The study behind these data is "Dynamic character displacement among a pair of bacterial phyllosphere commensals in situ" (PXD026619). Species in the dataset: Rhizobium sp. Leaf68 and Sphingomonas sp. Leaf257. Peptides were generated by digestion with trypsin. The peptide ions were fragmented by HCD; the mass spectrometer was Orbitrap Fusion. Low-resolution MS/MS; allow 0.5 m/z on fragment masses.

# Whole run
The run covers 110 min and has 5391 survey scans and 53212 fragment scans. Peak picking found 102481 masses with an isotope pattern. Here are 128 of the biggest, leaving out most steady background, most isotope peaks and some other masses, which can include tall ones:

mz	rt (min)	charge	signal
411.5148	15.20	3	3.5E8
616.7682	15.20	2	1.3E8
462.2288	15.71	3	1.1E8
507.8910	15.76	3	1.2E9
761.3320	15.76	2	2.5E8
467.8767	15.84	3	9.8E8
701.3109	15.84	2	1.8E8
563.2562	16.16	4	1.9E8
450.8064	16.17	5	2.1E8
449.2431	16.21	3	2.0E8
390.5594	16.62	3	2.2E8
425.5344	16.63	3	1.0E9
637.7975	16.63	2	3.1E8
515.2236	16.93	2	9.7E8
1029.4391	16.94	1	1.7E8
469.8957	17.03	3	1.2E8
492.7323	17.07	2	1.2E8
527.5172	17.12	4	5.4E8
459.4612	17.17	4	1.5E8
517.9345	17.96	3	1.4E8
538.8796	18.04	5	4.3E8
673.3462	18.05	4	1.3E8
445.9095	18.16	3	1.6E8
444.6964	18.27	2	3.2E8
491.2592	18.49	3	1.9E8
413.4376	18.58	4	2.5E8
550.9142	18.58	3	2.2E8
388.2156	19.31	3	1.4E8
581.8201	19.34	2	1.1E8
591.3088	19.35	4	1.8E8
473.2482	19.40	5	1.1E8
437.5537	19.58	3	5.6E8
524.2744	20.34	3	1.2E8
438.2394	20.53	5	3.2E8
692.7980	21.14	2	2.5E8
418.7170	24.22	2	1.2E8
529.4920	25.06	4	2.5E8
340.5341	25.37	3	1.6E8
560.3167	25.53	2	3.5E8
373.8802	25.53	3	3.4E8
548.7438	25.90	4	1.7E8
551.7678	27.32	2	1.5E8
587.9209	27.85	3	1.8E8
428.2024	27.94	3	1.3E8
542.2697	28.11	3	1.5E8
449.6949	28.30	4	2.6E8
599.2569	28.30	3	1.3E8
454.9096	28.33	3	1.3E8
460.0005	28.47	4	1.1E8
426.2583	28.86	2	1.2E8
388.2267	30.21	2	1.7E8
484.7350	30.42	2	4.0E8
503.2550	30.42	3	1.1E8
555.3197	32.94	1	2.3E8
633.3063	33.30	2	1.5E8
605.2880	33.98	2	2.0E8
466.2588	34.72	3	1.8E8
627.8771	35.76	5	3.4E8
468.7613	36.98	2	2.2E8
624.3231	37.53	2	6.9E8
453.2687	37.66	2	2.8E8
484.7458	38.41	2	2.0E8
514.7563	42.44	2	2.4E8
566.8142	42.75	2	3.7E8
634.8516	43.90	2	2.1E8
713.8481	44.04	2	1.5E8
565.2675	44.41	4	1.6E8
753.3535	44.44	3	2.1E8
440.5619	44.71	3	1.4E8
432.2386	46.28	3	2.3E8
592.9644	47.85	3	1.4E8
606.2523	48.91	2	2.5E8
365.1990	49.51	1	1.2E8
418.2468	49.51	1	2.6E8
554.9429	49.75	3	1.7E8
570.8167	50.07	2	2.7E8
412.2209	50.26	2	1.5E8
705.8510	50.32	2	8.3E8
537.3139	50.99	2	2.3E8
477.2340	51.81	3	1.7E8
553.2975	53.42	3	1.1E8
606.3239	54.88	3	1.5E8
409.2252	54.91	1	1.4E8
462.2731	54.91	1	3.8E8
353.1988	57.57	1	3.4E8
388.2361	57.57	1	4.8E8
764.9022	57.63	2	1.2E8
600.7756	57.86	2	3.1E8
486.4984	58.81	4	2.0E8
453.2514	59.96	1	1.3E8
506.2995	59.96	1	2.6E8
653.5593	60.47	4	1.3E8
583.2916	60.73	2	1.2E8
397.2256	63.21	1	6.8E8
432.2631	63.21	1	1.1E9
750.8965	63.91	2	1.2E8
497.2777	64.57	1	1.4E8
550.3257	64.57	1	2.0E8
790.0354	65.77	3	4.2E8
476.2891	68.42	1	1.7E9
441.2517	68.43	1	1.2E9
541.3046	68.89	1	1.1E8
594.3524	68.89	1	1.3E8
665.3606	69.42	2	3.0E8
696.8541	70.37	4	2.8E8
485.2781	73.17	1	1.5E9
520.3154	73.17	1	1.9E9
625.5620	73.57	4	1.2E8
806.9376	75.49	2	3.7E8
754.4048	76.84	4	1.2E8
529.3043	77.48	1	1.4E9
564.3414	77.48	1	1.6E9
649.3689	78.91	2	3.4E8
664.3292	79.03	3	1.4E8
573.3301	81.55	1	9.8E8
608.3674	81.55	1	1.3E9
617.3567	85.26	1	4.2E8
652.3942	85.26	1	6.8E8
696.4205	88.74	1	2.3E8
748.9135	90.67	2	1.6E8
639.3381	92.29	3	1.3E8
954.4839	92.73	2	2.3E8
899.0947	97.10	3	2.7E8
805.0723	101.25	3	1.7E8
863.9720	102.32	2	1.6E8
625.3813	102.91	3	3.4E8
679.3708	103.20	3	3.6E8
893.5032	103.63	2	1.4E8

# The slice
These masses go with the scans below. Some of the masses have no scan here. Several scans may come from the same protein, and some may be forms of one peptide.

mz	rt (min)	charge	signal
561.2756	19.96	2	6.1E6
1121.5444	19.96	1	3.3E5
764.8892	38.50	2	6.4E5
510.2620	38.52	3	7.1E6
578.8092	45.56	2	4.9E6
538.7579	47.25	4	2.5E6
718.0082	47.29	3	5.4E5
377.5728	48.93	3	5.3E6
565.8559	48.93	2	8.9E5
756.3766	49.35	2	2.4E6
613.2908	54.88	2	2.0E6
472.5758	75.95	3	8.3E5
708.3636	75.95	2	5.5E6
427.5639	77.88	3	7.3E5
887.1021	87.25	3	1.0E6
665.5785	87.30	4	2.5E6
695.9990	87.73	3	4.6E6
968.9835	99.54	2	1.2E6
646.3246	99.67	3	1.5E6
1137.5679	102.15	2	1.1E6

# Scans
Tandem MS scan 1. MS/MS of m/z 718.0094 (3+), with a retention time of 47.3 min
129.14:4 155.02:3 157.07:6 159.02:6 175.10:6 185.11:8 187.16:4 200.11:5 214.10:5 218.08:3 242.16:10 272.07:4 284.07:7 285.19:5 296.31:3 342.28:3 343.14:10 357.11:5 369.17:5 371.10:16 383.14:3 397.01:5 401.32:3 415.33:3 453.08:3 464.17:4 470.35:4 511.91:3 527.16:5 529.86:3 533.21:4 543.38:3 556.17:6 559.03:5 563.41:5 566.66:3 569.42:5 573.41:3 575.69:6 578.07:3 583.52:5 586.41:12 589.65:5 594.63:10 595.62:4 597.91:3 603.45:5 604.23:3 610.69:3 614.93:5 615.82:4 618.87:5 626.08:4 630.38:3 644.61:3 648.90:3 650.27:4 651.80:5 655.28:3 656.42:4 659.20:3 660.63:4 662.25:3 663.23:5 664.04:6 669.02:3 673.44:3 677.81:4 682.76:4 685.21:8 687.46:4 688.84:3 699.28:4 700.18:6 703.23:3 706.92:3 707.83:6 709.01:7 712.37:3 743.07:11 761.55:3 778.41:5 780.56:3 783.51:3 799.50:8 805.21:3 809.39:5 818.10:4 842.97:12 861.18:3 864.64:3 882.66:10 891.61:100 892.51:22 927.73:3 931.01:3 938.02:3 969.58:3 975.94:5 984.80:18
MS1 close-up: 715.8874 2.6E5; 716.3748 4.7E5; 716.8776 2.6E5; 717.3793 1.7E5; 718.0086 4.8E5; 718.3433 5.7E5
Proposed peptide: SPGEPSIALEPMSGDDTHRR
Estimated probability: 99%
From: a variant or close relative of NAD-glutamate dehydrogenase (N4G62_04410, A0ABU5LNH3, Sphingomonas sanguinis)
Assigned peaks: 891.61 [y16++]; 984.80 [y18++]; 371.10 [b4+]; 842.97 [y15++ or b17++]; 586.41 [y10++]; 743.07 [y13++]; 242.16 [b3+]; 882.66 [y16-H2O++]; 343.14 [a4+ or y5++]; 594.63 [y16+++]; 185.11 [b2+]; 799.50 [y14++ or y6+]; 175.10 [y1+]; 214.10 [a3+]; 569.42 [y4+]

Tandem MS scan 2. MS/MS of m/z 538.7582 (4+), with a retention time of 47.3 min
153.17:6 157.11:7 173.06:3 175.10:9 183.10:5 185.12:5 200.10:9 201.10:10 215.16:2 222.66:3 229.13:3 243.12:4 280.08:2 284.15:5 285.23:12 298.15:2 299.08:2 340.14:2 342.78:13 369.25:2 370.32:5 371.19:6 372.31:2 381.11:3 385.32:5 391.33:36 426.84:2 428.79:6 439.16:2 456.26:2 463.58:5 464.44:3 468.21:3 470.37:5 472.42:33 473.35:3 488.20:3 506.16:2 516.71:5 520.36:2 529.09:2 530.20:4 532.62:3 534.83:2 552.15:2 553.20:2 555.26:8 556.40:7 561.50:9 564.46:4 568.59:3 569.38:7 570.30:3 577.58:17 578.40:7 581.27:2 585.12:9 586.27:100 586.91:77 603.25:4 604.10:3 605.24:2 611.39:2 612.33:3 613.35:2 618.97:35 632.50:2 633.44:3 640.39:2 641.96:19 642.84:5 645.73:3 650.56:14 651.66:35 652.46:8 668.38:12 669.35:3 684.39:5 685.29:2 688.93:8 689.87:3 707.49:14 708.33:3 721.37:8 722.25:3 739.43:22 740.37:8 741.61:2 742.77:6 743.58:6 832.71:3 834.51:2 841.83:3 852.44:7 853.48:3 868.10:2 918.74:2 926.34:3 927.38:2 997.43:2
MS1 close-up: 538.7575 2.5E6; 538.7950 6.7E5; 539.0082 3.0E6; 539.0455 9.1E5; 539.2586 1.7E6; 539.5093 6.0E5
Same neutral mass as scan 1, in a different charge state and at about the same time. Shared peaks include that scan's b2+, b4+, y1+, y4+ and y10++.
Proposed peptide: SPGEPSIALEPMSGDDTHRR
Estimated probability: 99%
From: a variant or close relative of NAD-glutamate dehydrogenase (N4G62_04410, A0ABU5LNH3, Sphingomonas sanguinis)
Assigned peaks: 586.27 [y10++]; 391.33 [y10+++]; 739.43 [b8+]; 641.96 [y11-H2O++]; 707.49 [y12++]; 342.78 [y5++]; 668.38 [b7+]; 285.23 [y4++]; 175.10 [y1+]; 740.37 [b8+ isotope]; 721.37 [b8-H2O+]; 555.26 [b6+]; 569.38 [y4+]; 852.44 [b9+]; 371.19 [b4+]; 684.39 [y5+]; 185.12 [b2+]; 853.48 [b9+ isotope]; 468.21 [b5+]; 669.35 [b7+ isotope]; 722.25 [b8-H2O+ isotope]; 570.30 [y4+ isotope]; 372.31 [b4+ isotope]; 685.29 [y5+ isotope]

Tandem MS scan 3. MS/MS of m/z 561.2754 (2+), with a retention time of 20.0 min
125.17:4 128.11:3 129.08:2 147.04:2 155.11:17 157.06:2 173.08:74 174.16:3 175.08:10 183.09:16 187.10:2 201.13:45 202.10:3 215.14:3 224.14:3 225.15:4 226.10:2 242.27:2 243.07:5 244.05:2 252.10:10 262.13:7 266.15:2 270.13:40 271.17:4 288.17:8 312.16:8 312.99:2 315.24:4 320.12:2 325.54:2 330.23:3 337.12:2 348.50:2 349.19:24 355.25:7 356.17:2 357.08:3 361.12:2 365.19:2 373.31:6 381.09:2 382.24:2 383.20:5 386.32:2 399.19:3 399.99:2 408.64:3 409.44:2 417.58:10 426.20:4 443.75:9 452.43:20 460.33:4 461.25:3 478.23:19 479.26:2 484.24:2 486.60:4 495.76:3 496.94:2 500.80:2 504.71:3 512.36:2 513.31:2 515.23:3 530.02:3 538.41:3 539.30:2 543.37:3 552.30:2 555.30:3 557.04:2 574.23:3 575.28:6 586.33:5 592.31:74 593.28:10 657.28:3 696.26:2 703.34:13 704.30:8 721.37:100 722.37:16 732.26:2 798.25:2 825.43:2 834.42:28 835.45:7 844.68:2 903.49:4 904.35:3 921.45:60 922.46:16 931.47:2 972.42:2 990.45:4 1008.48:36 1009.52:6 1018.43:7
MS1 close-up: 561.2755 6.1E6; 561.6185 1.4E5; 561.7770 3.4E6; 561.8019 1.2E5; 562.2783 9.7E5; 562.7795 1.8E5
Proposed peptide: LSSLENESSR
Estimated probability: 99%
From: NAD-glutamate dehydrogenase (N4G62_04410, A0ABU5LNH3, Sphingomonas sanguinis)
Assigned peaks: 721.37 [y6+]; 592.31 [y5+]; 173.08 [a2+]; 921.45 [y8+]; 201.13 [b2+]; 270.13 [b3-H2O+]; 1008.48 [y9+]; 834.42 [y7+]; 349.19 [y3+]; 452.43 [y8-H2O++]; 478.23 [y4+]; 922.46 [y8+ isotope]; 722.37 [y6+ isotope]; 183.09 [b2-H2O+]; 703.34 [y6-H2O+]; 417.58 [y7++]; 175.08 [y1+]; 593.28 [y5+ isotope]; 288.17 [b3+]; 835.45 [y7+ isotope]; 262.13 [y2+]; 1009.52 [y9+ isotope]; 373.31 [a4+]; 575.28 [y5-NH3+]; 383.20 [b4-H2O+]; 990.45 [y9-H2O+]; 903.49 [y8-H2O+]; 460.33 [y4-H2O+]; 574.23 [y5-H2O+]; 512.36 [b5-H2O+]; 479.26 [y4+ isotope]

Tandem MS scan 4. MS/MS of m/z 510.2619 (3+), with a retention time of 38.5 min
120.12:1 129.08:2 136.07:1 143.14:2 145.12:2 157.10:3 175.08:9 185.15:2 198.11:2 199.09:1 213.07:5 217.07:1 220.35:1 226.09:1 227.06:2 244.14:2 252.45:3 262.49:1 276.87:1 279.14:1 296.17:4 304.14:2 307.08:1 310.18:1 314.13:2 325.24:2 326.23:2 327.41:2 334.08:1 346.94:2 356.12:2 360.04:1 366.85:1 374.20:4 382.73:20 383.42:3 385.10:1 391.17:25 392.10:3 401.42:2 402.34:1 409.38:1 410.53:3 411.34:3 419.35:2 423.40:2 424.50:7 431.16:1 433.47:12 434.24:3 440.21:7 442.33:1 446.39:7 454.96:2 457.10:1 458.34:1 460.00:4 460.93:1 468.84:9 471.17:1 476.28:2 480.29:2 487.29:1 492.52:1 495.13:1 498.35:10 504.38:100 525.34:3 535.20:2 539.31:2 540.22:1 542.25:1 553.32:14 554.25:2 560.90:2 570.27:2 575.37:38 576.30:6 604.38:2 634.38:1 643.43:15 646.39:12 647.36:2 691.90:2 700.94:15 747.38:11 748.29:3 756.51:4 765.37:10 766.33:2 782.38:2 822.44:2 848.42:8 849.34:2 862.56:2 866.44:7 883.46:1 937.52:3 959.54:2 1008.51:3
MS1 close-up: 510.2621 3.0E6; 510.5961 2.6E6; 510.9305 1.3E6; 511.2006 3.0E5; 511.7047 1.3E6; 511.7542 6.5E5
Proposed peptide: QDGRLPDTAALSER
Estimated probability: 99%
From: NAD-glutamate dehydrogenase (N4G62_04410, A0ABU5LNH3, Sphingomonas sanguinis)
Assigned peaks: 575.37 [y5+]; 391.17 [y3+]; 382.73 [b7-H2O++]; 643.43 [y12++]; 700.94 [y13++]; 553.32 [b5-NH3+]; 433.47 [b8-H2O++]; 646.39 [y6+]; 747.38 [y7+]; 765.37 [b7-NH3+]; 468.84 [b9-H2O++]; 175.08 [y1+]; 440.21 [b4-NH3+]; 866.44 [b8-NH3+]; 576.30 [y5+ isotope]; 157.10 [y1-H2O+]; 392.10 [y3+ isotope]; 748.29 [y7+ isotope]; 1008.51 [b10-NH3+]; 766.33 [b7-NH3+ isotope]; 782.38 [b7+]; 647.36 [y6+ isotope]; 959.54 [y9+]; 604.38 [b12-H2O++]; 554.25 [b5-NH3+ isotope]

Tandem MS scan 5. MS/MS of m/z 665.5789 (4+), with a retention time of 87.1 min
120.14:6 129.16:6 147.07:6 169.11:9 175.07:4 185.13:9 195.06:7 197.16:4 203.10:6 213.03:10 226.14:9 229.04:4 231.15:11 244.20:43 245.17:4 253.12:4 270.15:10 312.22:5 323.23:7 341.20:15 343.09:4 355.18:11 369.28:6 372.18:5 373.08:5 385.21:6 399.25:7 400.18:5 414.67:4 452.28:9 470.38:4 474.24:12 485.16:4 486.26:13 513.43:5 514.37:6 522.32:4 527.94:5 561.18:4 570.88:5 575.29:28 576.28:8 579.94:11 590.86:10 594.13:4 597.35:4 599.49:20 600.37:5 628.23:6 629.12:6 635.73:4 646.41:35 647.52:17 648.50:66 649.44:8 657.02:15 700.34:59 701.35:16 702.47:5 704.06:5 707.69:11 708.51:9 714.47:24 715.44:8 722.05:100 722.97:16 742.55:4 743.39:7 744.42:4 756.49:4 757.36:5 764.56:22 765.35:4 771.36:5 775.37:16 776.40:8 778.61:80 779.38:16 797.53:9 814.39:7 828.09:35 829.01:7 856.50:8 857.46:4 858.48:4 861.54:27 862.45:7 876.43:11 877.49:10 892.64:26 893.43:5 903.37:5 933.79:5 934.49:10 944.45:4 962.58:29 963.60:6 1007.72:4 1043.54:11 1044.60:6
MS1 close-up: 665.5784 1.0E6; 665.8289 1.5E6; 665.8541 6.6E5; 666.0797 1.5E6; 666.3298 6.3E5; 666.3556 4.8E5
Proposed peptide: LRDEADPFVHDFIVETEATTEPK
Estimated probability: 99%
From: a variant or close relative of NAD-glutamate dehydrogenase (N4G62_04410, A0ABU5LNH3, Sphingomonas sanguinis)
Assigned peaks: 722.05 [b12++]; 778.61 [b13++]; 648.50 [b11++]; 700.34 [b6+]; 244.20 [y2+]; 828.09 [b14++]; 646.41 [y6+]; 575.29 [y5+]; 892.64 [b15++]; 647.52 [y6+ isotope]; 701.35 [b6+ isotope]; 775.37 [y7+]; 486.26 [a4+]; 474.24 [y4+]; 876.43 [y8+]; 1043.54 [b9+]; 355.18 [y3-H2O+]; 590.86 [b10++]; 270.15 [b2+]; 797.53 [y21+++ or b7+]; 226.14 [y2-H2O+]; 576.28 [y5+ isotope]; 776.40 [y7+ isotope]; 120.14 [Imm-F]; 385.21 [b3+]; 514.37 [b4+]; 147.07 [y1+]; 1044.60 [b9+ isotope]; 757.36 [y7-H2O+]; 944.45 [b8+]

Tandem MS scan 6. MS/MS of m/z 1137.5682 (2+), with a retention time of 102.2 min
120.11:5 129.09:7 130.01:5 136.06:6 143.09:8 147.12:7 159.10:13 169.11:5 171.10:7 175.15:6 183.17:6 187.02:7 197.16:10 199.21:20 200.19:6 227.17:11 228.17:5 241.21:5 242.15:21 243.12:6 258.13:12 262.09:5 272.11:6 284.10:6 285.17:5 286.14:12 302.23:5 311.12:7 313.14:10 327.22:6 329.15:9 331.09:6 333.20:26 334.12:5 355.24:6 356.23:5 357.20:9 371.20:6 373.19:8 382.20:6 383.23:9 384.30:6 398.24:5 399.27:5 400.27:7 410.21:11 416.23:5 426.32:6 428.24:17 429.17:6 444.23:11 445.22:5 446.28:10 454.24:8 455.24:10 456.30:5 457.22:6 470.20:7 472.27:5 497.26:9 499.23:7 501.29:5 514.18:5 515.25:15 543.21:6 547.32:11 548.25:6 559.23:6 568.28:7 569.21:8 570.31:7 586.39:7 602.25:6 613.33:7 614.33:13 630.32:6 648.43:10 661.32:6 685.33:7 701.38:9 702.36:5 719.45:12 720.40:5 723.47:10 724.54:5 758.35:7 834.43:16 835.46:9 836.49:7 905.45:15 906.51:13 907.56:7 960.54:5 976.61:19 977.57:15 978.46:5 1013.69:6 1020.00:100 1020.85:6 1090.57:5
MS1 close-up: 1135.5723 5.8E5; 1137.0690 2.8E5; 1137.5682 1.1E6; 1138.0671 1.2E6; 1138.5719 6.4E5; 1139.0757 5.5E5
Proposed peptide: AAVADWSGLQDALAADATTLGEK
Estimated probability: 99%
From: NAD-glutamate dehydrogenase (N4G62_04410, A0ABU5LNH3, Sphingomonas sanguinis)
Assigned peaks: 333.20 [y3+]; 242.15 [b3+]; 976.61 [y10+]; 428.24 [b5+]; 834.43 [y8+]; 977.57 [y10+ isotope]; 905.45 [y9+]; 159.10 [Imm-W]; 614.33 [b6+]; 719.45 [y7+]; 258.13 [y2-H2O+]; 547.32 [y5+]; 410.21 [b5-H2O+]; 446.28 [y4+]; 648.43 [y6+]; 313.14 [b4+]; 701.38 [b7+]; 835.46 [y8+ isotope]; 143.09 [b2+]; 586.39 [a6+]; 129.09 [y1-H2O+]; 400.27 [a5+]; 147.12 [y1+]; 758.35 [b8+]; 630.32 [y6-H2O+]; 720.40 [y7+ isotope]

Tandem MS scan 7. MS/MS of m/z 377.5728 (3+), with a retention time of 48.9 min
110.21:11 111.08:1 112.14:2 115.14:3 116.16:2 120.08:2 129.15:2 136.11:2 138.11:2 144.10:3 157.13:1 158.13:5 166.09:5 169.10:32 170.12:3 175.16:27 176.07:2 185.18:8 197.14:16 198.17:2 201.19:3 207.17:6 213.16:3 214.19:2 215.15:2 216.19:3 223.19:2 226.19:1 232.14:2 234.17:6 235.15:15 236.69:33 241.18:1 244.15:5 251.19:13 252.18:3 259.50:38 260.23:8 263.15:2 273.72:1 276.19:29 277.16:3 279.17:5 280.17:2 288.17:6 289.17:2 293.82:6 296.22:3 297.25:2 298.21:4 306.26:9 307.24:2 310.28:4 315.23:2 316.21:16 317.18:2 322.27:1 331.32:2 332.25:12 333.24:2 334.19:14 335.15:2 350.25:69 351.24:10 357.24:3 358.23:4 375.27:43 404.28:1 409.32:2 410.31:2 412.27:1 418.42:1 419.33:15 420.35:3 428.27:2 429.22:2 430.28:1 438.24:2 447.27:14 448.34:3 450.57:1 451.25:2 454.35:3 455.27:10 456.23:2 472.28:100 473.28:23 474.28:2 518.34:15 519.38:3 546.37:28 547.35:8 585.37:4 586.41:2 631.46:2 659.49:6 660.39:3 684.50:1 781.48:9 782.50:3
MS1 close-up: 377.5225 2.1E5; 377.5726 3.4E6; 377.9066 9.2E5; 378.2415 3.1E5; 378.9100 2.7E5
Proposed peptide: VIHPVLPVTR
Estimated probability: 99%
From: NAD-glutamate dehydrogenase (N4G62_04410, A0ABU5LNH3, Sphingomonas sanguinis)
Assigned peaks: 472.28 [y4+]; 350.25 [b3+]; 375.27 [y3+]; 236.69 [y4++]; 276.19 [y2+]; 546.37 [b5+]; 175.16 [y1+]; 473.28 [y4+ isotope]; 419.33 [a4+ or b8-H2O++]; 447.27 [b4+]; 332.25 [b3-H2O+]; 110.21 [Imm-H]; 455.27 [y4-NH3+]; 351.24 [b3+ isotope]; 781.48 [y7+]; 547.35 [b5+ isotope]; 185.18 [a2+]; 659.49 [b6+]; 158.13 [y1-NH3+]; 585.37 [y5+]; 358.23 [y3-NH3+]; 782.50 [y7+ isotope]; 213.16 [b2+]; 448.34 [b4+ isotope]; 357.24 [y3-H2O+]; 660.39 [b6+ isotope]; 456.23 [y4-NH3+ isotope]; 586.41 [y5+ isotope]

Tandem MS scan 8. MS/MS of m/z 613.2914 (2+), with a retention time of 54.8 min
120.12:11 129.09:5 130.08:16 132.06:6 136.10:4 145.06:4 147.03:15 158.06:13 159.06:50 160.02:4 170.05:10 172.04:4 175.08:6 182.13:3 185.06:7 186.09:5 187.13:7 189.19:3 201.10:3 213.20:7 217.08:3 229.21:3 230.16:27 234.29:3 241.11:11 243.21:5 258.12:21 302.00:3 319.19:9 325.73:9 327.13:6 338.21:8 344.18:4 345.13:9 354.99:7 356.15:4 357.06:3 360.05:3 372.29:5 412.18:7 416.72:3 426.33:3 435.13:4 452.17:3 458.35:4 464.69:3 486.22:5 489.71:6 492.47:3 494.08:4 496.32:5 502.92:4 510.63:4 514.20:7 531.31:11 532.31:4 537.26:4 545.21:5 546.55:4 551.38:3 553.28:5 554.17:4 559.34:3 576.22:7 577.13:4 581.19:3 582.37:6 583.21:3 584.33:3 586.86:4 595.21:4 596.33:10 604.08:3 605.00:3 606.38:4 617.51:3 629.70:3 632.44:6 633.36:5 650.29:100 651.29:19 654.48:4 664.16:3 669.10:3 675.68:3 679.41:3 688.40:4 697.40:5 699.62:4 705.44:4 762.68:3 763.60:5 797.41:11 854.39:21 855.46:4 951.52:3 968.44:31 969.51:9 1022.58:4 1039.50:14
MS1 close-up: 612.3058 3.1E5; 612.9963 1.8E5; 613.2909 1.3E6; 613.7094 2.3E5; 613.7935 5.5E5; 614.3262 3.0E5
Proposed peptide: WANGFPTNYR
Estimated probability: 99%
From: NAD-glutamate dehydrogenase (N4G62_04410, A0ABU5LNH3, Sphingomonas sanguinis)
Assigned peaks: 650.29 [y5+]; 968.44 [y8+]; 230.16 [a2+]; 854.39 [y7+]; 258.12 [b2+]; 651.29 [y5+ isotope]; 1039.50 [y9+]; 158.06 [y1-NH3+]; 120.12 [Imm-F]; 241.11 [b2-NH3+]; 797.41 [y6+]; 969.51 [y8+ isotope]; 325.73 [y5++]; 338.21 [y2+]; 576.22 [b5+]; 412.18 [b4-NH3+]; 175.08 [y1+]; 553.28 [y4+]; 855.46 [y7+ isotope]; 344.18 [a3+]; 136.10 [Imm-Y]; 452.17 [y3+]

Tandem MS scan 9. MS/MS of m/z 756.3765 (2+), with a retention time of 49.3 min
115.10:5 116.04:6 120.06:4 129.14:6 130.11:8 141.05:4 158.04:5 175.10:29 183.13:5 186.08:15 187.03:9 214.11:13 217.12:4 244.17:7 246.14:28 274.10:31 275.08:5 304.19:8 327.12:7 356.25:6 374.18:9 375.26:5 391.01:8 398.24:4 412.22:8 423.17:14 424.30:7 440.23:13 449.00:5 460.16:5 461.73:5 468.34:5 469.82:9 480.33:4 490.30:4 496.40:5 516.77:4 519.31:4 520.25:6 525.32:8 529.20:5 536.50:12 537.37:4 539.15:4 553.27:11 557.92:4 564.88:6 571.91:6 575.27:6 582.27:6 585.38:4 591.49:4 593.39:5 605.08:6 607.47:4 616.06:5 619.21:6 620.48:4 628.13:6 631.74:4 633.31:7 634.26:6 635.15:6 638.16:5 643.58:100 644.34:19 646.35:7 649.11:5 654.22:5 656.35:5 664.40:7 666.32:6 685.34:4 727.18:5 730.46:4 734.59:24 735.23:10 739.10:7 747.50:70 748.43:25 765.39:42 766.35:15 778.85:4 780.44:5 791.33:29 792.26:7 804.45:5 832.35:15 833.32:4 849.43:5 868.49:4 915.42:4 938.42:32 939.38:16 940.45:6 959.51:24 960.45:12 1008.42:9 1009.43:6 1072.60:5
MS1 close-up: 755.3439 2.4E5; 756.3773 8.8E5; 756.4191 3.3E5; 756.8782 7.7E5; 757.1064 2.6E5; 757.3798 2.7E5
Relative to scan 4, this peptide measures about 17.03 Da lighter. Shared peaks include scan 4's y1+, y5+, y6+, y9+ and y12++. Moved by the same mass: scan 4's b7+ to 765.39.
Proposed peptide: (-17.03)-QDGRLPDTAALSER
Estimated probability: 99%
From: NAD-glutamate dehydrogenase (N4G62_04410, A0ABU5LNH3, Sphingomonas sanguinis)
Assigned peaks: 643.58 [y12++]; 765.39 [b7+]; 175.10 [y1+]; 959.51 [y9+]; 766.35 [b7+ isotope]; 423.17 [b4-NH3+]; 440.23 [b4+]; 960.45 [y9+ isotope]; 553.27 [b5+]; 1008.42 [b10+]; 374.18 [y3-NH3+ or y7++]; 304.19 [y2+]; 412.22 [a4+]; 525.32 [a5+]; 633.31 [b6-NH3+]; 646.35 [y6+]; 575.27 [y5+]; 1009.43 [b10+ isotope]; 849.43 [b8-NH3+]; 1072.60 [y10+]

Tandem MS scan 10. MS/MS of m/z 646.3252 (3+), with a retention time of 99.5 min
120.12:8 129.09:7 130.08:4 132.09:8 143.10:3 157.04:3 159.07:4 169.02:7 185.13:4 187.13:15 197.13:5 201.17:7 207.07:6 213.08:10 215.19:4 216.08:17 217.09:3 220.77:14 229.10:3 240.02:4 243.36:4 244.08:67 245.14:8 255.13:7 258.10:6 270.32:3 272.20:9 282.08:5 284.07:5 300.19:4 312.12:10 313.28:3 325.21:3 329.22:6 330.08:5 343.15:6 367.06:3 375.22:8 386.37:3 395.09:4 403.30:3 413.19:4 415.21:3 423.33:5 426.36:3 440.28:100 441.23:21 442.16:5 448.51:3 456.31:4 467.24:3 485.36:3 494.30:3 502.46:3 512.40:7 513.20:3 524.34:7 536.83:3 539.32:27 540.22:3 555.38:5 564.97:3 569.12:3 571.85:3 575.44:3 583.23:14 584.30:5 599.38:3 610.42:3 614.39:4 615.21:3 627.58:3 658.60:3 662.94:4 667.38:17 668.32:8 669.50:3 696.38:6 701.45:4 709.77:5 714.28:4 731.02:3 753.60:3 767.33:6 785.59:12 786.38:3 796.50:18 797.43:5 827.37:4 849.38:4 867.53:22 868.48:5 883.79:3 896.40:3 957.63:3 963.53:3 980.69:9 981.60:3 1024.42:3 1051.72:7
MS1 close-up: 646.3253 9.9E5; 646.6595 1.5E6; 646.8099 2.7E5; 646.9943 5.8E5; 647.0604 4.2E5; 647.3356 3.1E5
Proposed peptide: GWMPDVEAALAEQVPAPR
Estimated probability: 99%
From: NAD-glutamate dehydrogenase (N4G62_04410, A0ABU5LNH3, Sphingomonas sanguinis)
Assigned peaks: 440.28 [y4+]; 244.08 [b2+]; 539.32 [y5+]; 867.53 [y8+]; 441.23 [y4+ isotope]; 796.50 [y7+]; 667.38 [y6+]; 216.08 [a2+]; 220.77 [y4++]; 980.69 [y9+]; 272.20 [y2+]; 375.22 [b3+]; 1051.72 [y10+]; 343.15 [y3+]; 159.07 [Imm-W]; 981.60 [y9+ isotope]; 540.22 [y5+ isotope]

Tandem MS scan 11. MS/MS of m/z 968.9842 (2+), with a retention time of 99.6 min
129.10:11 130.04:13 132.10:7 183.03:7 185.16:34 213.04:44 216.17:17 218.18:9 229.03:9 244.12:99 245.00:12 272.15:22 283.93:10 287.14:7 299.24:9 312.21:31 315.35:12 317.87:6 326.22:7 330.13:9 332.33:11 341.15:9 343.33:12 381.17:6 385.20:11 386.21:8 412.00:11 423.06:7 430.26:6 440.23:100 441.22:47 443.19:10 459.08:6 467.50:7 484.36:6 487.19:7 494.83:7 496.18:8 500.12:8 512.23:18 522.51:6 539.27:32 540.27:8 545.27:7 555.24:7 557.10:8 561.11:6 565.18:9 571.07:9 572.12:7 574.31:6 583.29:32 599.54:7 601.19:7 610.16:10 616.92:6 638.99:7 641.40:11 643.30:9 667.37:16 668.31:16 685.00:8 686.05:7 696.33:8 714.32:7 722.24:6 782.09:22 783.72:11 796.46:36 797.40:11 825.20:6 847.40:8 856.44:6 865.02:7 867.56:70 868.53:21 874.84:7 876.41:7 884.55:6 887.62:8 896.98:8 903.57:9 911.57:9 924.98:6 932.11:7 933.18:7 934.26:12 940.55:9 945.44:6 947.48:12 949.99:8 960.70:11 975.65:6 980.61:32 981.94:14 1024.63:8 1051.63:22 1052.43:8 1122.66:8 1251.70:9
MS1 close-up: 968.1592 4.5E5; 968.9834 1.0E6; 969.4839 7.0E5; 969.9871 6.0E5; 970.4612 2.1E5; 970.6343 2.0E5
Same neutral mass as scan 10, at another charge and at about the same time. The peaks in common include scan 10's y3+, y4+, y5+, y6+, y7+, y8+, y9+ and y10+.
Proposed peptide: GWMPDVEAALAEQVPAPR
Estimated probability: 99%
From: NAD-glutamate dehydrogenase (N4G62_04410, A0ABU5LNH3, Sphingomonas sanguinis)
Assigned peaks: 440.23 [y4+]; 244.12 [b2+]; 867.56 [y8+]; 796.46 [y7+]; 539.27 [y5+]; 980.61 [y9+]; 272.15 [y2+]; 1051.63 [y10+]; 782.09 [y15++]; 868.53 [y8+ isotope]; 216.17 [a2+]; 667.37 [y6+]; 343.33 [y3+]; 940.55 [y17++]; 1251.70 [y12+]; 1122.66 [y11+]; 540.27 [y5+ isotope]; 847.40 [y16++]; 326.22 [y3-NH3+]

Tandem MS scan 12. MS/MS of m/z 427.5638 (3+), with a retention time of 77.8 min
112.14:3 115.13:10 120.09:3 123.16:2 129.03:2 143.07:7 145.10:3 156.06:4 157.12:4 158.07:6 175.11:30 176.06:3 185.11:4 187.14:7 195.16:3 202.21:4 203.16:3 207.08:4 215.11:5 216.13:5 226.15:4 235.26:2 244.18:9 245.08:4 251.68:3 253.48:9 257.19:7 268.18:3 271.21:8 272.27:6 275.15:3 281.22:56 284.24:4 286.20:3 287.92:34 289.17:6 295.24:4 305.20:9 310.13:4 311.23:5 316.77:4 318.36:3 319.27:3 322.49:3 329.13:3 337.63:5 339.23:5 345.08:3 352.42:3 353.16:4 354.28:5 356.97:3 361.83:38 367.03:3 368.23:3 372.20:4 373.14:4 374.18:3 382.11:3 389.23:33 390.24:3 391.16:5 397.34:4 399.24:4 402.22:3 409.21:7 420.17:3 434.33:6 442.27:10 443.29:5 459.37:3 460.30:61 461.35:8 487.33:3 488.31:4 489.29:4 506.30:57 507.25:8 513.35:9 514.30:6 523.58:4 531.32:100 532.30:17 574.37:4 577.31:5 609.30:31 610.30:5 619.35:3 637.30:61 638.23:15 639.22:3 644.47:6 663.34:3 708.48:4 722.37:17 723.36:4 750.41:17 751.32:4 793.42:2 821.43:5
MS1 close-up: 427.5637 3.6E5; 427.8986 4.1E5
Proposed peptide: SFRDMIAATLR
Estimated probability: 99%
From: NAD-glutamate dehydrogenase (N4G62_04410, A0ABU5LNH3, Sphingomonas sanguinis)
Assigned peaks: 531.32 [y5+]; 637.30 [b5+]; 460.30 [y4+]; 506.30 [b4+]; 389.23 [y3+]; 175.11 [y1+]; 750.41 [b6+]; 722.37 [a6+]; 532.30 [y5+ isotope]; 638.23 [b5+ isotope]; 442.27 [y4-H2O+]; 253.48 [b4++]; 513.35 [y5-H2O+]; 507.25 [b4+ isotope]; 271.21 [y2-NH3+]; 461.35 [y4+ isotope]; 644.47 [y6+]; 391.16 [b3+]; 821.43 [b7+]; 207.08 [a2+]; 751.32 [b6+ isotope]; 390.24 [y3+ isotope]; 120.09 [Imm-F]

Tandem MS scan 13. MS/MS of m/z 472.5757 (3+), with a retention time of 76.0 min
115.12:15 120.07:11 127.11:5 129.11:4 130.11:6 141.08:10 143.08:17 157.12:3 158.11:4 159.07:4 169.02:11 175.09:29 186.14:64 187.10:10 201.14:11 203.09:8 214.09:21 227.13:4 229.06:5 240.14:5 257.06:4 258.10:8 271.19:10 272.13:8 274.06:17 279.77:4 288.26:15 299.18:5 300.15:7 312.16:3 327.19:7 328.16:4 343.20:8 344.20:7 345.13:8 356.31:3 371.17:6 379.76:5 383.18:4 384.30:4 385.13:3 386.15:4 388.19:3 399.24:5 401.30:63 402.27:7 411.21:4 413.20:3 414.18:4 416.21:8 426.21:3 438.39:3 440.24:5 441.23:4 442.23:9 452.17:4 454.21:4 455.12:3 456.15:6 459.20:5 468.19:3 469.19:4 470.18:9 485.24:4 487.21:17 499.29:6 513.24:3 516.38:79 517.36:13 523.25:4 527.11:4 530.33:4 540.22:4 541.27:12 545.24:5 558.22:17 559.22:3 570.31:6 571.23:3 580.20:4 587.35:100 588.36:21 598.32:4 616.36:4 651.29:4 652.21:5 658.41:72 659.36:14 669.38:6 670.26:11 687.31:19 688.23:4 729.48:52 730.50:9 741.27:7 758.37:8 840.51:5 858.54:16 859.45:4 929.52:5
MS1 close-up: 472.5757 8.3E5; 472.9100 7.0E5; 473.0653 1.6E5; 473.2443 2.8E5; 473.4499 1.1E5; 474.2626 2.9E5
Proposed peptide: NVSDAAEAAADILR
Estimated probability: 99%
From: NAD-glutamate dehydrogenase (N4G62_04410, A0ABU5LNH3, Sphingomonas sanguinis)
Assigned peaks: 587.35 [y5+]; 516.38 [y4+]; 658.41 [y6+]; 186.14 [a2+]; 401.30 [y3+]; 729.48 [y7+]; 175.09 [y1+]; 588.36 [y5+ isotope]; 214.09 [b2+]; 687.31 [b7+]; 558.22 [b6+]; 487.21 [b5+]; 858.54 [y8+]; 288.26 [y2+]; 659.36 [y6+ isotope]; 517.36 [y4+ isotope]; 541.27 [b6-NH3+]; 670.26 [b7-NH3+]; 201.14 [y3++]; 271.19 [y2-NH3+]; 730.50 [y7+ isotope]; 470.18 [b5-NH3+]; 758.37 [b8+]; 416.21 [b4+]; 402.27 [y3+ isotope]; 929.52 [y9+]; 859.45 [y8+ isotope]; 158.11 [y1-NH3+]; 540.22 [b6-H2O+]; 469.19 [b5-H2O+]; 688.23 [b7+ isotope]; 559.22 [b6+ isotope]; 157.12 [y1-H2O+]

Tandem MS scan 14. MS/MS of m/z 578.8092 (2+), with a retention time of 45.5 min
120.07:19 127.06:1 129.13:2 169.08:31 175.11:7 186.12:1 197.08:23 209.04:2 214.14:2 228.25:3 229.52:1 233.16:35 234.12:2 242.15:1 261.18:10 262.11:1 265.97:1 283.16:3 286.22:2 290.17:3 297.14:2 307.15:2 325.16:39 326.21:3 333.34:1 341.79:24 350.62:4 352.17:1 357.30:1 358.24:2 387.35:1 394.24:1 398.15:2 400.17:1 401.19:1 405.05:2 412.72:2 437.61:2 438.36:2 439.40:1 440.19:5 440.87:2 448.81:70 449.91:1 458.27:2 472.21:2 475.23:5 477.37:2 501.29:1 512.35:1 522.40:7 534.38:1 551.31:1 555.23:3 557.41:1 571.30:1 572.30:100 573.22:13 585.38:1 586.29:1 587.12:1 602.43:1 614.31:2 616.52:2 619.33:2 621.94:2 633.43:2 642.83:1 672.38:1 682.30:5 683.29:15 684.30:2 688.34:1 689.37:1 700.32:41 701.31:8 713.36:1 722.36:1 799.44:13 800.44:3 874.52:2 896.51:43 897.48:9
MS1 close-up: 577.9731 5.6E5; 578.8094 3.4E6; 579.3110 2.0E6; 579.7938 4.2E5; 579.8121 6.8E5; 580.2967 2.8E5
Proposed peptide: LFPVQPGQDR
Estimated probability: 99%
From: NAD-glutamate dehydrogenase (N4G62_04410, A0ABU5LNH3, Sphingomonas sanguinis)
Assigned peaks: 572.30 [y5+]; 448.81 [y8++]; 896.51 [y8+]; 700.32 [y6+]; 233.16 [a2+]; 341.79 [y6-H2O++]; 120.07 [Imm-F]; 683.29 [y6-NH3+]; 799.44 [y7+]; 573.22 [y5+ isotope]; 261.18 [b2+]; 897.48 [y8+ isotope]; 701.31 [y6+ isotope]; 175.11 [y1+]; 522.40 [y9++]; 475.23 [y4+]; 350.62 [y6++]; 555.23 [y5-NH3+]; 800.44 [y7+ isotope]; 290.17 [y2+]; 684.30 [y6-NH3+ isotope]; 458.27 [y4-NH3+]; 358.24 [b3+]

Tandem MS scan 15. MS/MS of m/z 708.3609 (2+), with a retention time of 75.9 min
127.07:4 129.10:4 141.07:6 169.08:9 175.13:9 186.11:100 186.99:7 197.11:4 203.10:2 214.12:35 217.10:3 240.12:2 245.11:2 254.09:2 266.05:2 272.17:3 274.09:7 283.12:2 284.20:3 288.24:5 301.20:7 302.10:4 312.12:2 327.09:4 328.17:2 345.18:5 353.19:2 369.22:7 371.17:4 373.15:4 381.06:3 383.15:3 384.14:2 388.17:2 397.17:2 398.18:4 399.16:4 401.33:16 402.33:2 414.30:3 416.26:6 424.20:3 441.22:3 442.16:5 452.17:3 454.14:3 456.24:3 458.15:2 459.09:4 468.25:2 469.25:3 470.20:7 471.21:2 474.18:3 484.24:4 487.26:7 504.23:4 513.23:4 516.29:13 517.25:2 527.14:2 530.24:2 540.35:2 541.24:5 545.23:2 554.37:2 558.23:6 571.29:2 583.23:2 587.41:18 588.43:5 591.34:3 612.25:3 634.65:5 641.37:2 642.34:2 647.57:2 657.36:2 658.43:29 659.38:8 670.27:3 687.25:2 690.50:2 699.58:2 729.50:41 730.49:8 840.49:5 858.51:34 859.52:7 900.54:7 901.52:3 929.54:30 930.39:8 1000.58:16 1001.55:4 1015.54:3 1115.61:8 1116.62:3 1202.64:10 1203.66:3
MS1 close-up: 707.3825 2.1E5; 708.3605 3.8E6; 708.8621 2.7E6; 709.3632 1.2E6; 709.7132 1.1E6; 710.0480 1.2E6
Same neutral mass as scan 13, in a different charge state and at about the same time. Shared peaks include that scan's y2+, y3+, y4+, y5+, y6+, y7+, y8+ and y9+.
Proposed peptide: NVSDAAEAAADILR
Estimated probability: 99%
From: NAD-glutamate dehydrogenase (N4G62_04410, A0ABU5LNH3, Sphingomonas sanguinis)
Assigned peaks: 186.11 [a2+]; 729.50 [y7+]; 214.12 [b2+]; 858.51 [y8+]; 929.54 [y9+]; 658.43 [y6+]; 587.41 [y5+]; 1000.58 [y10+]; 401.33 [y3+]; 516.29 [y4+]; 1202.64 [y12+]; 175.13 [y1+]; 659.38 [y6+ isotope]; 930.39 [y9+ isotope]; 1115.61 [y11+]; 730.49 [y7+ isotope]; 900.54 [b10+]; 859.52 [y8+ isotope]; 301.20 [b3+]; 487.26 [b5+]; 470.20 [b5-NH3+]; 416.26 [b4+]; 541.24 [b6-NH3+]; 840.49 [y8-H2O+]; 588.43 [y5+ isotope]; 288.24 [y2+]; 1001.55 [y10+ isotope]; 197.11 [b2-NH3+]; 399.16 [b4-NH3+]; 398.18 [b4-H2O+]; 284.20 [b3-NH3+]; 1015.54 [b11+]; 901.52 [b10+ isotope]; 1116.62 [y11+ isotope]; 469.25 [b5-H2O+]; 1203.66 [y12+ isotope]; 670.27 [b7-NH3+]; 471.21 [b5-NH3+ isotope]; 687.25 [b7+]; 402.33 [y3+ isotope]; 388.17 [a4+]; 283.12 [b3-H2O+]; 641.37 [y6-NH3+]; 517.25 [y4+ isotope]; 530.24 [a6+]; 540.35 [b6-H2O+]

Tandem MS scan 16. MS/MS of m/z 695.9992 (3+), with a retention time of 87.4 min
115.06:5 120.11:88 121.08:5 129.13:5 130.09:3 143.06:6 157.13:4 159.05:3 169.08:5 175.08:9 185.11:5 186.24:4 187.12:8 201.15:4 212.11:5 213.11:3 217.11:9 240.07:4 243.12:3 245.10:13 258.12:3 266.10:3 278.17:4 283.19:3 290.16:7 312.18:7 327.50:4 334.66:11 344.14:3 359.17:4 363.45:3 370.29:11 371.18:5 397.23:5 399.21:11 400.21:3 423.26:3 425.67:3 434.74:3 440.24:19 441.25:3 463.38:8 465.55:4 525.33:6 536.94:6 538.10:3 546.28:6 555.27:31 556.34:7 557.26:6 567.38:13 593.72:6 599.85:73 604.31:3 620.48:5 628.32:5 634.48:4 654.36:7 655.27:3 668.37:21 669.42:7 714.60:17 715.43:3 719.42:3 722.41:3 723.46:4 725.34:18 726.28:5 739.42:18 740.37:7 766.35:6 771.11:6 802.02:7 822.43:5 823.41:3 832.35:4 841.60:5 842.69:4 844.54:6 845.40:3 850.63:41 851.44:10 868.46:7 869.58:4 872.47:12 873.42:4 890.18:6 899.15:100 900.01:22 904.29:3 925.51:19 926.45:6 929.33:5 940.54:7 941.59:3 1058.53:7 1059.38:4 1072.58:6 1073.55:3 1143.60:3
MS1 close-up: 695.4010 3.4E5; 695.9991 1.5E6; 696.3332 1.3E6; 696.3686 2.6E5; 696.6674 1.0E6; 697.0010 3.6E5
Proposed peptide: AAFPPAMQEAFGEAIDQHR
Estimated probability: 99%
From: a variant or close relative of NAD-glutamate dehydrogenase (N4G62_04410, A0ABU5LNH3, Sphingomonas sanguinis)
Assigned peaks: 899.15 [y16++]; 120.11 [Imm-F]; 599.85 [y16+++]; 850.63 [y15++]; 555.27 [y4+ or b6+]; 668.37 [y5+]; 440.24 [y3+]; 925.51 [y8+]; 739.42 [y6+]; 567.38 [y15+++]; 370.29 [y6++]; 334.66 [y5++]; 175.08 [y1+]; 463.38 [y8++ or b9-H2O++]; 290.16 [b3+]; 802.02 [y14++]; 312.18 [y2+]; 740.37 [y6+ isotope]; 669.42 [y5+ isotope]; 868.46 [y7+]; 143.06 [b2+]; 1072.58 [y9+]; 115.06 [a2+]; 869.58 [y7+ isotope]; 1073.55 [y9+ isotope]; 1143.60 [y10+]; 441.25 [y3+ isotope]; 423.26 [y3-NH3+]; 722.41 [y6-NH3+]

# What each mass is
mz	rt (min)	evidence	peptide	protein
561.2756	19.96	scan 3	LSSLENESSR	NAD-glutamate dehydrogenase (A0ABU5LNH3)
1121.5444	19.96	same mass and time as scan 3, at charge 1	LSSLENESSR	NAD-glutamate dehydrogenase (A0ABU5LNH3)
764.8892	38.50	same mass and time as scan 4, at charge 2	QDGRLPDTAALSER	NAD-glutamate dehydrogenase (A0ABU5LNH3)
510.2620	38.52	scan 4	QDGRLPDTAALSER	NAD-glutamate dehydrogenase (A0ABU5LNH3)
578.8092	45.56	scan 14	LFPVQPGQDR	NAD-glutamate dehydrogenase (A0ABU5LNH3)
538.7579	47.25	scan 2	SPGEPSIALEPMSGDDTHRR	a variant or close relative of NAD-glutamate dehydrogenase (A0ABU5LNH3)
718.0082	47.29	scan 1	SPGEPSIALEPMSGDDTHRR	a variant or close relative of NAD-glutamate dehydrogenase (A0ABU5LNH3)
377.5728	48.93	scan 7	VIHPVLPVTR	NAD-glutamate dehydrogenase (A0ABU5LNH3)
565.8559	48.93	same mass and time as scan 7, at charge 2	VIHPVLPVTR	NAD-glutamate dehydrogenase (A0ABU5LNH3)
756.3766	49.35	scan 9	(-17.03)-QDGRLPDTAALSER	NAD-glutamate dehydrogenase (A0ABU5LNH3)
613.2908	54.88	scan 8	WANGFPTNYR	NAD-glutamate dehydrogenase (A0ABU5LNH3)
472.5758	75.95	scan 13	NVSDAAEAAADILR	NAD-glutamate dehydrogenase (A0ABU5LNH3)
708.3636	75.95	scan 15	NVSDAAEAAADILR	NAD-glutamate dehydrogenase (A0ABU5LNH3)
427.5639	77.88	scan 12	SFRDMIAATLR	NAD-glutamate dehydrogenase (A0ABU5LNH3)
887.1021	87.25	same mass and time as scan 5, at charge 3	LRDEADPFVHDFIVETEATTEPK	a variant or close relative of NAD-glutamate dehydrogenase (A0ABU5LNH3)
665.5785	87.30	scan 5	LRDEADPFVHDFIVETEATTEPK	a variant or close relative of NAD-glutamate dehydrogenase (A0ABU5LNH3)
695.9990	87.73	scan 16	AAFPPAMQEAFGEAIDQHR	a variant or close relative of NAD-glutamate dehydrogenase (A0ABU5LNH3)
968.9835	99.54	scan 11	GWMPDVEAALAEQVPAPR	NAD-glutamate dehydrogenase (A0ABU5LNH3)
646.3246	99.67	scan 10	GWMPDVEAALAEQVPAPR	NAD-glutamate dehydrogenase (A0ABU5LNH3)
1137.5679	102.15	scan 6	AAVADWSGLQDALAADATTLGEK	NAD-glutamate dehydrogenase (A0ABU5LNH3)

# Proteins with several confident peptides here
- Scans 1, 2, 3, 4, 5, 6, 7, 8, 9, 10, 11, 12, 13, 14, 15 and 16: 12 peptides of NAD-glutamate dehydrogenase (N4G62_04410, A0ABU5LNH3, Sphingomonas sanguinis) or of its close relatives.